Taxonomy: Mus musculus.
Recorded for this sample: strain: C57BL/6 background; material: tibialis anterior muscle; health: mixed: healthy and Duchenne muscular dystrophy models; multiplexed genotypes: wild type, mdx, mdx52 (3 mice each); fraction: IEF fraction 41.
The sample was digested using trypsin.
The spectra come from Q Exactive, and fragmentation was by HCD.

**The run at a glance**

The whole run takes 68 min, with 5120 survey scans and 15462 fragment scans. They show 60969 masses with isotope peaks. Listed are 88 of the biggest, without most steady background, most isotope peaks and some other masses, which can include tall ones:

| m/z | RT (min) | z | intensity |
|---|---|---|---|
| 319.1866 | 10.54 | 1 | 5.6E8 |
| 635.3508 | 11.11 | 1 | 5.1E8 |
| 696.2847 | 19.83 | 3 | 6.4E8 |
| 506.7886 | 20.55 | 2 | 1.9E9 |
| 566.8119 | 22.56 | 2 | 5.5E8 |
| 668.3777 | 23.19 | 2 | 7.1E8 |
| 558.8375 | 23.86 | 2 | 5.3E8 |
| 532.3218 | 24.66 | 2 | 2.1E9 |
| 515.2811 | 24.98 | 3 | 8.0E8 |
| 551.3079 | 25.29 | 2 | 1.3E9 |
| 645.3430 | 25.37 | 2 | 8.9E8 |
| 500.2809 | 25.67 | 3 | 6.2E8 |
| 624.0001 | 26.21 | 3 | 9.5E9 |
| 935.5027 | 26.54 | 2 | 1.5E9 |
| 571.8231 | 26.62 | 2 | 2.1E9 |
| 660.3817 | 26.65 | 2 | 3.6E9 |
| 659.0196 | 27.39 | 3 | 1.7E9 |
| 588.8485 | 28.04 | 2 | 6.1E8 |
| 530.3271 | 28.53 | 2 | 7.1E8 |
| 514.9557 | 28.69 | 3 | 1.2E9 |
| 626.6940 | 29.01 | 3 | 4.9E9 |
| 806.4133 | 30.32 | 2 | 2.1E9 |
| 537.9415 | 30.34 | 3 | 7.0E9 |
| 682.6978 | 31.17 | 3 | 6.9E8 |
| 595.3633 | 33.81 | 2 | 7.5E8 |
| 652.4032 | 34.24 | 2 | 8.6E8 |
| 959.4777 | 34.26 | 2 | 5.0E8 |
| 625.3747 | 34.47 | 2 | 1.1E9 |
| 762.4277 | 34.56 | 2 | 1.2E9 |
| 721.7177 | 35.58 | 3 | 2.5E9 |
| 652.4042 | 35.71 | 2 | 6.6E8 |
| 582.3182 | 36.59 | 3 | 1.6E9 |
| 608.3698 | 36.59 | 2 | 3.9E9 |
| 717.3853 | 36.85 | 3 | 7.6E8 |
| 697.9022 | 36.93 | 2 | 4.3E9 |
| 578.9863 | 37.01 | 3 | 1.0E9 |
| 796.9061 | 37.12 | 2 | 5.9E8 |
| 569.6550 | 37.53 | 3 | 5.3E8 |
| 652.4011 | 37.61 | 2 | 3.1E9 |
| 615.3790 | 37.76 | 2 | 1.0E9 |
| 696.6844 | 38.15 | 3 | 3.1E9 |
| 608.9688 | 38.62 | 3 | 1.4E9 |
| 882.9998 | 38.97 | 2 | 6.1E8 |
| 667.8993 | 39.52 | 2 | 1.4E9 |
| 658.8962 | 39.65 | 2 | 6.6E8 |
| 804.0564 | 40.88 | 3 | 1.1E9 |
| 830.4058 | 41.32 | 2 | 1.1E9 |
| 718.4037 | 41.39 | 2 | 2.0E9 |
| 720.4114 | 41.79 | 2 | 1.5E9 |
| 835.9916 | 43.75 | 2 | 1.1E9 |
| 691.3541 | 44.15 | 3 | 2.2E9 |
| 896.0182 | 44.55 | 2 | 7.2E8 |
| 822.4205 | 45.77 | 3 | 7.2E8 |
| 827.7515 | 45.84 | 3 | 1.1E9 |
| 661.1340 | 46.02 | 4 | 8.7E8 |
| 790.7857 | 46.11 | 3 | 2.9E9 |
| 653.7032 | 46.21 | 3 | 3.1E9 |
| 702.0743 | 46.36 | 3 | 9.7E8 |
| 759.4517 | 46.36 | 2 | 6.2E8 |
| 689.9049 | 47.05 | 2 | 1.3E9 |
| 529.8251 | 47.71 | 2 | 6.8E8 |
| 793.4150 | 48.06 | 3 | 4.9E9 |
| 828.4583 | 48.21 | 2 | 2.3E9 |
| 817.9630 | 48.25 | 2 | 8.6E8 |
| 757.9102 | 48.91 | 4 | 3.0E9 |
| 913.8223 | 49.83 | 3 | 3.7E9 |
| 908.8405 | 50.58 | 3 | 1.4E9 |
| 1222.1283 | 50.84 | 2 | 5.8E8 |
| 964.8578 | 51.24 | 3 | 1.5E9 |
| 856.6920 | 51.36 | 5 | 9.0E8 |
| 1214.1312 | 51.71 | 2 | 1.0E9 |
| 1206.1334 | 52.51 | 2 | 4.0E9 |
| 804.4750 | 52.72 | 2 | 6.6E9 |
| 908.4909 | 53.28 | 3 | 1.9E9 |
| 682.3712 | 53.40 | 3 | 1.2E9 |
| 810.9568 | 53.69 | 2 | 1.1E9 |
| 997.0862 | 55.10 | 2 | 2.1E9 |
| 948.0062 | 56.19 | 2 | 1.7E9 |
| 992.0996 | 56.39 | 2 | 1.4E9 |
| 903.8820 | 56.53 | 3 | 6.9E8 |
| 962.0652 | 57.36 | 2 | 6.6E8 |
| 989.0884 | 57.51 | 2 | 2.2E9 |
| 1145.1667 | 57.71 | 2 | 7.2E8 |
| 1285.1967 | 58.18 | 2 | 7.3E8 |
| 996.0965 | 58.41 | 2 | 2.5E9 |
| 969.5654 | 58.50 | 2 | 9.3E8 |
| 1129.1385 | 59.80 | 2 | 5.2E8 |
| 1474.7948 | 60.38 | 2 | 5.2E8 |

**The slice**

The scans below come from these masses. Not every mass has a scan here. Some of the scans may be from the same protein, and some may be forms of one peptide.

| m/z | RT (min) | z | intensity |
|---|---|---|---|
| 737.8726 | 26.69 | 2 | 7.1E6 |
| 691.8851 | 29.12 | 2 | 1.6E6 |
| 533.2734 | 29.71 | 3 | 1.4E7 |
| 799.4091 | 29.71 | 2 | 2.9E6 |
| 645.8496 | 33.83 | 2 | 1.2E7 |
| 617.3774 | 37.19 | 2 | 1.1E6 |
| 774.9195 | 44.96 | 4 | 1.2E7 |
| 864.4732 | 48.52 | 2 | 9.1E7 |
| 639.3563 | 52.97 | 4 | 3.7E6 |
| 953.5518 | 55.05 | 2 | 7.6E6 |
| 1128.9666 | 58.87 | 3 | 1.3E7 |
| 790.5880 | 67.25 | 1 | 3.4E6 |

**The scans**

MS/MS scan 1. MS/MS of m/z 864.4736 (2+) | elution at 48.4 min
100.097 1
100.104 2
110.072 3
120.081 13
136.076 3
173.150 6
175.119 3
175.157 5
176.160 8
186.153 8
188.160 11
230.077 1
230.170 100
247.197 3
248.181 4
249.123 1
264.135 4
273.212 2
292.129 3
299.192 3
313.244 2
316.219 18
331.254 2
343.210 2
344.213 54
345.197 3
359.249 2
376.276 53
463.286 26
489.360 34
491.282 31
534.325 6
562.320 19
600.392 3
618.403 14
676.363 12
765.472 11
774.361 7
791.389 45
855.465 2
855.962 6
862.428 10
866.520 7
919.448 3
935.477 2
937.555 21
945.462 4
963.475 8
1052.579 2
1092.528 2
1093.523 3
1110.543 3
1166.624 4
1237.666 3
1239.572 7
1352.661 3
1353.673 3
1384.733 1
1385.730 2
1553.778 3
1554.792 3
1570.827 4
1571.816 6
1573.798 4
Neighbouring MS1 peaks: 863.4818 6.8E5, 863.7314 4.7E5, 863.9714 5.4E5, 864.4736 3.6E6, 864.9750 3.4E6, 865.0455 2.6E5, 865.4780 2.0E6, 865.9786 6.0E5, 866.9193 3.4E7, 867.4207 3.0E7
Explained peaks:
376.276: y1
489.360: y2
618.403: y3
765.472: y4
866.520: y5
937.555: y6
1052.579: y7
1166.624: y8
1237.666: y9
1384.733: y10
344.213: b1
491.282: b2
562.320: b3
676.363: b4
791.389: b5
862.428: b6
963.475: b7
1110.543: b8
1352.661: b10
359.249: y1-17
600.392: y3-18
774.361: b5-17
945.462: b7-18
1092.528: b8-18
1093.523: b8-17
316.219: a1
463.286: a2
534.325: a3
935.477: a7
855.465: precursor-18^2
855.962: precursor-17^2
230.077: internal ND
249.123: internal TF
120.081: immonium F
230.170: cleaved tag
1353.673: b10 iso1
Putative peptide: [TMT6plex]-NFANDATFEIK[TMT6plex], 99%
Protein: Pyruvate dehydrogenase E1 component subunit alpha, somatic form, mitochondrial (Pdha1, P35486)

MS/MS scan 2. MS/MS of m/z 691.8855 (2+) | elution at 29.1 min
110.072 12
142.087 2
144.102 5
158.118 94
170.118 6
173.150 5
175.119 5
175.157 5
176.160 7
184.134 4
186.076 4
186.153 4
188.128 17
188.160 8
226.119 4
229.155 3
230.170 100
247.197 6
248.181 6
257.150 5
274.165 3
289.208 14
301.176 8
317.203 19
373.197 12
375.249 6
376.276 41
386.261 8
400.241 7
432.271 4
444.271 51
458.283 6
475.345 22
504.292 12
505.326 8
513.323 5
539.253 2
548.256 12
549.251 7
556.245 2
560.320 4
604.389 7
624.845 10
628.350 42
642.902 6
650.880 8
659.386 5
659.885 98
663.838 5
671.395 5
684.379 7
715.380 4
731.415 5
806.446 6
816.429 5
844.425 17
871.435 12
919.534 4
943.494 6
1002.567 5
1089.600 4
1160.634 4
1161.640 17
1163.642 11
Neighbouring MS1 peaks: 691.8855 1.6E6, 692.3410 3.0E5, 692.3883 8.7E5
Explained peaks:
376.276: y1
475.345: y2
604.389: y3
806.446: y5
919.534: y6
317.203: b1
1002.567: y7-64
400.241: b2-64
513.323: b3-64
628.350: b4-64
715.380: b5-64
844.425: b6-64
943.494: b7-64
289.208: a1
659.885: precursor-64^2
230.170: cleaved tag
Putative peptide: [TMT6plex]-SM[Oxidation]LDSEVK[TMT6plex], 90%
Protein: Platelet-derived growth factor receptor alpha (Pdgfra, P26618)

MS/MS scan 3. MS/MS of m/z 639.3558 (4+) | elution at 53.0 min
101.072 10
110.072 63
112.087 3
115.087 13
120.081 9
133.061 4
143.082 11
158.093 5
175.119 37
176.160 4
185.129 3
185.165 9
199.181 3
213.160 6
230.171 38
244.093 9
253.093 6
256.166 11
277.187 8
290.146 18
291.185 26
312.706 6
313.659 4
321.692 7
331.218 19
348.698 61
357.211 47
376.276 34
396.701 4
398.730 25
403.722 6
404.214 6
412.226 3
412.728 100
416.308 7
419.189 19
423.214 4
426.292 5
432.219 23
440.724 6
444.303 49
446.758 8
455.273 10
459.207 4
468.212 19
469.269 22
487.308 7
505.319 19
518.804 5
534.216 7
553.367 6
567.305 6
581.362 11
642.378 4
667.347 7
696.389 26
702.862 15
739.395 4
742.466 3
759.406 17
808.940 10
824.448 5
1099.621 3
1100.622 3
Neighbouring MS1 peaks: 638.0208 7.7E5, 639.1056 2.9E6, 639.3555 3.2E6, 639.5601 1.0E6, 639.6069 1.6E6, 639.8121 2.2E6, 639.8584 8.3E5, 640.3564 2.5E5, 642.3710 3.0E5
Explained peaks:
175.119: y1
290.146: y2
419.189: y3
534.216: y4
567.305: y7^2
667.347: y9^2
702.862: y10^2
759.406: y11^2
808.940: y12^2
331.218: b1
444.303: b2
581.362: b3
291.185: b3^2
696.389: b4
348.698: b4^2
824.448: b5
412.728: b5^2
469.269: b6^2
518.804: b7^2
158.093: y1-17
426.292: b2-18
403.722: b5-18^2
404.214: b5-17^2
416.308: a2
553.367: a3
115.087: internal AA-28
143.082: internal AA
185.129: internal LA
185.165: internal LV-28
213.160: internal LV
244.093: internal DQ
253.093: internal HD
256.166: internal LAA
487.308: internal EK[TMT6plex]
101.072: immonium Q
110.072: immonium H
112.087: immonium R-17
230.171: cleaved tag
Putative peptide: [TMT6plex]-TLHDQLVLAAEK[TMT6plex]LEDEDR as its M+1 isotope, 99%
Protein: Angiotensinogen (Agt, P11859)

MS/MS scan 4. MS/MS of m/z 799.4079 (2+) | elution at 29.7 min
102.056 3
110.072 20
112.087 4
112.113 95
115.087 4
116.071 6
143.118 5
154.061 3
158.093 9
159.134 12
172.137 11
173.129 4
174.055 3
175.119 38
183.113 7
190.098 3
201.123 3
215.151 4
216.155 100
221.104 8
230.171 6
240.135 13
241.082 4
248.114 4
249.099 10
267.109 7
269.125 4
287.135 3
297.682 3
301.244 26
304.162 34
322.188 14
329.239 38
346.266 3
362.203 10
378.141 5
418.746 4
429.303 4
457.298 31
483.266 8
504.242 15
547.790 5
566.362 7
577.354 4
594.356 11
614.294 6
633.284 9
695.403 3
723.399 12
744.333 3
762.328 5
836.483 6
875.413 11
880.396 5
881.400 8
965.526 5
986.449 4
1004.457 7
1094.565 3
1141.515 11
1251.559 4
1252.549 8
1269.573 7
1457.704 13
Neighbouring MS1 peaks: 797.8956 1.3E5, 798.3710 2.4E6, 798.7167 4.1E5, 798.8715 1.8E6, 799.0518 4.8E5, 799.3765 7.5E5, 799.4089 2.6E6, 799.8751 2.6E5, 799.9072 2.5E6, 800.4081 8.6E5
Explained peaks:
175.119: y1
304.162: y2
504.242: y4
633.284: y5
762.328: y6
875.413: y7
1004.457: y8
1141.515: y9
1269.573: y10
329.239: b1
457.298: b2
594.356: b3
723.399: b4
836.483: b5
418.746: b5^2
965.526: b6
483.266: b6^2
1094.565: b7
547.790: b7^2
158.093: y1-17
287.135: y2-17
986.449: y8-18
1251.559: y10-18
1252.549: y10-17
301.244: a1
429.303: a2
566.362: a3
695.403: a4
249.099: internal HE-18
267.109: internal HE
102.056: immonium E
110.072: immonium H
112.087: immonium R-17
230.171: cleaved tag
Putative peptide: [TMT6plex]-VQHELEEAEER, 99%
Protein: a variant or close relative of Myosin-4 (Myh4, Q5SX39)

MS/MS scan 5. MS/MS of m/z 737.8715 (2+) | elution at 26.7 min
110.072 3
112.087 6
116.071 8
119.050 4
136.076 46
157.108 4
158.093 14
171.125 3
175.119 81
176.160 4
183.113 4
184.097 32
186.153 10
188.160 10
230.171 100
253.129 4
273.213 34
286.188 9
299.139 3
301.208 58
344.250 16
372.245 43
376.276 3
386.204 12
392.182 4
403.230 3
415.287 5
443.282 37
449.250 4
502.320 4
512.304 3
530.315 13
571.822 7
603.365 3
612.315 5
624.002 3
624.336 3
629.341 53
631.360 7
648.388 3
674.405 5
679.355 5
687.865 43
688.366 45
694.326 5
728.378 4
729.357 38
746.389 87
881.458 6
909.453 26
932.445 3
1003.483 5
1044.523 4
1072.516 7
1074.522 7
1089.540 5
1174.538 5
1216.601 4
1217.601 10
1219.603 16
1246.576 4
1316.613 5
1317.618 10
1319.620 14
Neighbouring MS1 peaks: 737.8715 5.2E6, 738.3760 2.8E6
Explained peaks:
175.119: y1
403.230: y2
729.357: y4
1174.538: y9
301.208: b1
372.245: b2
443.282: b3
530.315: b4
631.360: b5
746.389: b6
909.453: b7
1072.516: b8
157.108: y1-18
158.093: y1-17
386.204: y2-17
512.304: b4-18
728.378: b6-18
273.213: a1
344.250: a2
415.287: a3
502.320: a4
603.365: a5
881.458: a7
1044.523: a8
392.182: internal YK[Succinyl]
112.087: immonium R-17
136.076: immonium Y
230.171: cleaved tag
Putative peptide: [TMT6plex]-AAASTDYYK[Succinyl]R, 90%
Protein: Pyruvate dehydrogenase E1 component subunit alpha, somatic form, mitochondrial (Pdha1, P35486)

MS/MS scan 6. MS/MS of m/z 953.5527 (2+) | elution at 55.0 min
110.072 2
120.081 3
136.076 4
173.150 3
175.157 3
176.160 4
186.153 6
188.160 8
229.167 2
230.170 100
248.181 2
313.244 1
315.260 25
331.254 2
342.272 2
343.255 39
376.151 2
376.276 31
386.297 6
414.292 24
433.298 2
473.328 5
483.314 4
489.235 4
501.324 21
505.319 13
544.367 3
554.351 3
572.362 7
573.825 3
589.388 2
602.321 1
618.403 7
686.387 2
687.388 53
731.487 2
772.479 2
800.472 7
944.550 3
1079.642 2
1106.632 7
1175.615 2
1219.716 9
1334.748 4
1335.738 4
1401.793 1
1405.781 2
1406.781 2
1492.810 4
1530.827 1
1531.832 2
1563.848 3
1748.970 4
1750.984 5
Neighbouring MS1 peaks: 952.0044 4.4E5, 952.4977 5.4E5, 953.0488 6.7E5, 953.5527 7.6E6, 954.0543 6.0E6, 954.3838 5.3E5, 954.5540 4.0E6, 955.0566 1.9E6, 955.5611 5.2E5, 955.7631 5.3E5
Explained peaks:
376.276: y1
505.319: y2
618.403: y3
731.487: y4
1106.632: y7
1219.716: y8
1334.748: y9
1405.781: y10
1492.810: y11
1563.848: y12
343.255: b1
414.292: b2
501.324: b3
572.362: b4
687.388: b5
800.472: b6
1175.615: b9
1401.793: b11
1530.827: b12
483.314: b3-18
554.351: b4-18
315.260: a1
386.297: a2
473.328: a3
544.367: a4
772.479: a6
944.550: precursor-18^2
376.151: internal E[Dehydrated]TY
489.235: internal IE[Dehydrated]TY
136.076: immonium Y
230.170: cleaved tag
1406.781: y10 iso1
1531.832: b12 iso1
Putative peptide: [TMT6plex]-LASADIE[Dehydrated]TYLLEK[TMT6plex], 50%; alternatively [TMT6plex]-LASADIET[Dehydrated]YLLEK[TMT6plex], 40%
Protein: Myosin-4 (Myh4, Q5SX39) (or a close relative)

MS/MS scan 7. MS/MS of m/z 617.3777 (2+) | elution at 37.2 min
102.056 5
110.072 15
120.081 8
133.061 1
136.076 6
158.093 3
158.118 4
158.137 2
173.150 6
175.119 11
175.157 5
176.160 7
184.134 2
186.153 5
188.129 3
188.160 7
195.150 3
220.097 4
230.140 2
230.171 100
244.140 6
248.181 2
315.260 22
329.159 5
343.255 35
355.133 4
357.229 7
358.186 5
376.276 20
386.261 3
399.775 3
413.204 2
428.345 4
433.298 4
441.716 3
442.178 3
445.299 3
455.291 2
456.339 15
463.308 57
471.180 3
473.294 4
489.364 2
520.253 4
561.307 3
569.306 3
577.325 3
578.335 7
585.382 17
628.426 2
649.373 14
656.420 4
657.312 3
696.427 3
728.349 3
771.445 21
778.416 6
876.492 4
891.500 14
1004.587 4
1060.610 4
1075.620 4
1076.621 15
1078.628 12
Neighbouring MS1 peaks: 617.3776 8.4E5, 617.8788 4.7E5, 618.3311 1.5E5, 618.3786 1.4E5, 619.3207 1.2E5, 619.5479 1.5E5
Explained peaks:
376.276: y1
463.308: y2
578.335: y3
649.373: y4
778.416: y5
891.500: y6
343.255: b1
456.339: b2
585.382: b3
656.420: b4
771.445: b5
445.299: y2-18
561.307: y3-17
315.260: a1
428.345: a2
628.426: a4
102.056: immonium E
230.171: cleaved tag
Putative peptide: [TMT6plex]-LLEADSK[TMT6plex], 99%
Protein: Ecotropic viral integration site 5 like (Evi5l, H3BKQ3)

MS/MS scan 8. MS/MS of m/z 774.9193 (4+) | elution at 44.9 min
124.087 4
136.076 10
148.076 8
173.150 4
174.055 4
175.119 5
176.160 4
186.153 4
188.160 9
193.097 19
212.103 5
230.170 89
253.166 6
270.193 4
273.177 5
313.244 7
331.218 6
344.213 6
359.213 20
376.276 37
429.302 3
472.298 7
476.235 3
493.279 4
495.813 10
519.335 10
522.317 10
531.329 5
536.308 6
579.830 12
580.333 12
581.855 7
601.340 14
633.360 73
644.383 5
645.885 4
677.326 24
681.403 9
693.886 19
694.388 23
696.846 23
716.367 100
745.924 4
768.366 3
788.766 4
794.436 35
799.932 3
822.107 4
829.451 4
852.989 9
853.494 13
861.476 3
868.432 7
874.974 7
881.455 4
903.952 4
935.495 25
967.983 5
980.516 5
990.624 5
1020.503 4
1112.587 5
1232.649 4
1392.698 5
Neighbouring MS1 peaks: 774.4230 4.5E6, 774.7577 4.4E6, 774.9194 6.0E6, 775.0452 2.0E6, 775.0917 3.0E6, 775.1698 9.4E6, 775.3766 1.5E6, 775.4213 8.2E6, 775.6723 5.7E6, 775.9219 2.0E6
Explained peaks:
376.276: y1
536.308: y2
633.360: y3
990.624: y4
495.813: y4^2
531.329: y5^2
581.855: y6^2
645.885: y7^2
681.403: y8^2
745.924: y9^2
852.989: y11^2
794.436: y16^3
359.213: b1
472.298: b2
601.340: b3
716.367: b4
829.451: b5
493.279: b6^2
1392.698: b9
696.846: b9^2
868.432: b12^2
903.952: b13^2
967.983: b14^2
1232.649: b17^2
822.107: b17^3
331.218: a1
270.193: internal LR
429.302: internal AK[TMT6plex]
136.076: immonium Y
230.170: cleaved tag
853.494: y11^2 iso1
Putative peptide: [TMT6plex]-ELEDLREYDTLEAQTAK[TMT6plex]PC[Carbamidomethyl]K[TMT6plex], 99%
Protein: Ceramide synthase 1 (Cers1, P27545)

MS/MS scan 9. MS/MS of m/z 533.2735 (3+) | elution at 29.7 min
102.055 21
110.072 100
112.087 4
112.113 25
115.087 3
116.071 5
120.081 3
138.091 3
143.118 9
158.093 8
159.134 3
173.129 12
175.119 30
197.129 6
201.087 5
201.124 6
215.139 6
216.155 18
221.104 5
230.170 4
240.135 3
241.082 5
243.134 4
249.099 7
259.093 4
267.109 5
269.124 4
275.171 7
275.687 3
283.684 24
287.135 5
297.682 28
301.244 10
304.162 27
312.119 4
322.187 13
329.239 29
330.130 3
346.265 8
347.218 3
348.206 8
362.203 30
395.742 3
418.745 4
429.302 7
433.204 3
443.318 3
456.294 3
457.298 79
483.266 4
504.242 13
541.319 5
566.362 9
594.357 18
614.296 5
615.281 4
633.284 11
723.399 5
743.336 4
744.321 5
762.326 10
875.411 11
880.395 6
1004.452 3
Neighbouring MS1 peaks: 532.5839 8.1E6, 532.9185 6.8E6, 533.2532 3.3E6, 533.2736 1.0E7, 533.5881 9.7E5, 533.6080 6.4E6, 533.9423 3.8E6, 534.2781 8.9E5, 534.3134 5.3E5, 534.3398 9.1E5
The same neutral mass as scan 4, in a different charge state and at about the same time. The peaks in common include scan 4's b6^2, y1, y2, y4, y5, y6, y7 and y8.
Explained peaks:
175.119: y1
304.162: y2
433.204: y3
504.242: y4
633.284: y5
762.326: y6
875.411: y7
1004.452: y8
329.239: b1
457.298: b2
594.357: b3
297.682: b3^2
723.399: b4
362.203: b4^2
418.745: b5^2
483.266: b6^2
158.093: y1-17
287.135: y2-17
744.321: y6-18
301.244: a1
429.302: a2
566.362: a3
201.087: internal EA
215.139: internal EL-28
241.082: internal EE-18
243.134: internal EL
249.099: internal HE-18
259.093: internal EE
267.109: internal HE
312.119: internal EEA-18
330.130: internal EEA
102.055: immonium E
110.072: immonium H
112.087: immonium R-17
230.170: cleaved tag
Putative peptide: [TMT6plex]-VQHELEEAEER, 99%
Protein: a variant or close relative of Myosin-4 (Myh4, Q5SX39)

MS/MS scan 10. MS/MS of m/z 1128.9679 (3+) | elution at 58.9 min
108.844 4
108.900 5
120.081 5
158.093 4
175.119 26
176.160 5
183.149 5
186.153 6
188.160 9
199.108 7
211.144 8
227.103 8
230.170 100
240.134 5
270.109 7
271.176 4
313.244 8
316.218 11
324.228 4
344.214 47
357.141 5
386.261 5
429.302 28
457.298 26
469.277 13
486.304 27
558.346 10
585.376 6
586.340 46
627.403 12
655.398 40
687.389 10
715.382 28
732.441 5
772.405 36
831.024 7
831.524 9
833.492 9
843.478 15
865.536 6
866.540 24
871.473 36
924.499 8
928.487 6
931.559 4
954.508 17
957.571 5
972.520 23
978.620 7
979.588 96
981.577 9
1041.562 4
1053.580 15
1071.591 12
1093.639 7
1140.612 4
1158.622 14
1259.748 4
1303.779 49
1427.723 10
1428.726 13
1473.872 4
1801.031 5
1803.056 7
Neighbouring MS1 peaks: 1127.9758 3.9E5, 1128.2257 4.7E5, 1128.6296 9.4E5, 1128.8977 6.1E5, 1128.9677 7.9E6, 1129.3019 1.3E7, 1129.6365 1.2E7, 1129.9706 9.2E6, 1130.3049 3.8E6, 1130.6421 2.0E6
Explained peaks:
175.119: y1
486.304: y4
585.376: y5
732.441: y6
833.492: y7
1093.639: y9
1303.779: y11
831.024: y12^2
866.540: y13^2
979.588: y15^2
344.214: b1
457.298: b2
586.340: b3
715.382: b4
772.405: b5
871.473: b6
972.520: b7
1071.591: b8
1158.622: b9
1427.723: b12
1041.562: b16^2
158.093: y1-17
271.176: y2-17
469.277: y4-17
954.508: b7-18
1053.580: b8-18
1140.612: b9-18
316.218: a1
429.302: a2
558.346: a3
687.389: a4
843.478: a6
183.149: internal PL-28
199.108: internal PT
211.144: internal PL
227.103: internal PE
270.109: internal PGD
324.228: internal PLI
357.141: internal SPGD
655.398: internal PEAK[TMT6plex]
865.536: internal PEAK[TMT6plex]PL
120.081: immonium F
230.170: cleaved tag
831.524: y12^2 iso1
1428.726: b12 iso1
Putative peptide: [TMT6plex]-NLEEGVTVSPGDPEAK[TMT6plex]PLIFTFVPTLR, 99%
Protein: Isoform 4 of Muscular LMNA-interacting protein (Mlip, Q5FW52-4)

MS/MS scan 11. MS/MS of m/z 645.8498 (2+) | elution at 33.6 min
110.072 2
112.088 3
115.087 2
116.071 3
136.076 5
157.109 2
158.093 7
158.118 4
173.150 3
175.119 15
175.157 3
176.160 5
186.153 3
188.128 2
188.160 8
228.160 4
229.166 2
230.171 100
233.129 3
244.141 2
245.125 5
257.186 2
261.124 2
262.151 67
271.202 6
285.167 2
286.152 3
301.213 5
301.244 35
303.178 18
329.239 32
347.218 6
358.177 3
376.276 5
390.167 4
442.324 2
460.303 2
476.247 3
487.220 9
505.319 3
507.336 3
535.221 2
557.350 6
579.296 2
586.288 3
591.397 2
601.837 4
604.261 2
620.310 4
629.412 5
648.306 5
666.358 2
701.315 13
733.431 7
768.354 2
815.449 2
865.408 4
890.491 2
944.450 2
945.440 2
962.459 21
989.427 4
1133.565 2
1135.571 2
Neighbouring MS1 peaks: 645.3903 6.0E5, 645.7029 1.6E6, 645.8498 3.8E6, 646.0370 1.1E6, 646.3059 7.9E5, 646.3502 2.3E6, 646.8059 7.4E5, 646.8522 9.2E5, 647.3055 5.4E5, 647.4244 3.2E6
Explained peaks:
175.119: y1
262.151: y2
476.247: y4
768.354: y6
865.408: y7
962.459: y8
329.239: b1
815.449: b5
157.109: y1-18
158.093: y1-17
244.141: y2-18
245.125: y2-17
944.450: y8-18
945.440: y8-17
301.244: a1
233.129: internal PY-28
261.124: internal PY
358.177: internal PPY
390.167: internal PYE
487.220: internal PPYE
586.288: internal PPYEV
604.261: internal PYEVD
701.315: internal PPYEVD
112.088: immonium R-17
136.076: immonium Y
230.171: cleaved tag
Putative peptide: [TMT6plex]-VPPYEVDSR, 99%
Protein: Basal cell adhesion molecule (Bcam, Q9R069)

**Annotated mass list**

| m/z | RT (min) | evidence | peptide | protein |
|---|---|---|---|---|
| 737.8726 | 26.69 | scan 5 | [TMT6plex]-AAASTDYYK[Succinyl]R | Pdha1 |
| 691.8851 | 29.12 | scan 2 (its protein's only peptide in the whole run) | [TMT6plex]-SM[Oxidation]LDSEVK[TMT6plex] | Pdgfra (rests on one peptide) |
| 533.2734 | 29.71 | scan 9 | [TMT6plex]-VQHELEEAEER | a variant or close relative of Myh4 |
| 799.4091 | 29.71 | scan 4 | [TMT6plex]-VQHELEEAEER | a variant or close relative of Myh4 |
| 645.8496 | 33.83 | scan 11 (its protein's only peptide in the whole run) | [TMT6plex]-VPPYEVDSR | Bcam (rests on one peptide) |
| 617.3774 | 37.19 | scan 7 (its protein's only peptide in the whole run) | [TMT6plex]-LLEADSK[TMT6plex] | Evi5l (rests on one peptide) |
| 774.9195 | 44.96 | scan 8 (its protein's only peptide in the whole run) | [TMT6plex]-ELEDLREYDTLEAQTAK[TMT6plex]PC[Carbamidomethyl]K[TMT6plex] | Cers1 (rests on one peptide) |
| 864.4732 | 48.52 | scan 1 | [TMT6plex]-NFANDATFEIK[TMT6plex] | Pdha1 |
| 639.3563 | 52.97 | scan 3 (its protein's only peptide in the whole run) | [TMT6plex]-TLHDQLVLAAEK[TMT6plex]LEDEDR as its M+1 isotope | Agt (rests on one peptide) |
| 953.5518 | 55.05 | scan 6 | [TMT6plex]-LASADIE[Dehydrated]TYLLEK[TMT6plex] (site uncertain) | Myh4 (or a close relative) |
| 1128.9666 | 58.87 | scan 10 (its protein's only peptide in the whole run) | [TMT6plex]-NLEEGVTVSPGDPEAK[TMT6plex]PLIFTFVPTLR | Mlip (rests on one peptide) |
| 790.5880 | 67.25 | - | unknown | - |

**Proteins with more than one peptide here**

- Scans 1 and 5: 2 peptides of Pyruvate dehydrogenase E1 component subunit alpha, somatic form, mitochondrial (Pdha1, P35486). These scans cover residues 29-39 and 236-245 of its 390 residues.
- Scans 4, 6 and 9: 2 peptides of Myosin-4 (Myh4, Q5SX39) or of its close relatives.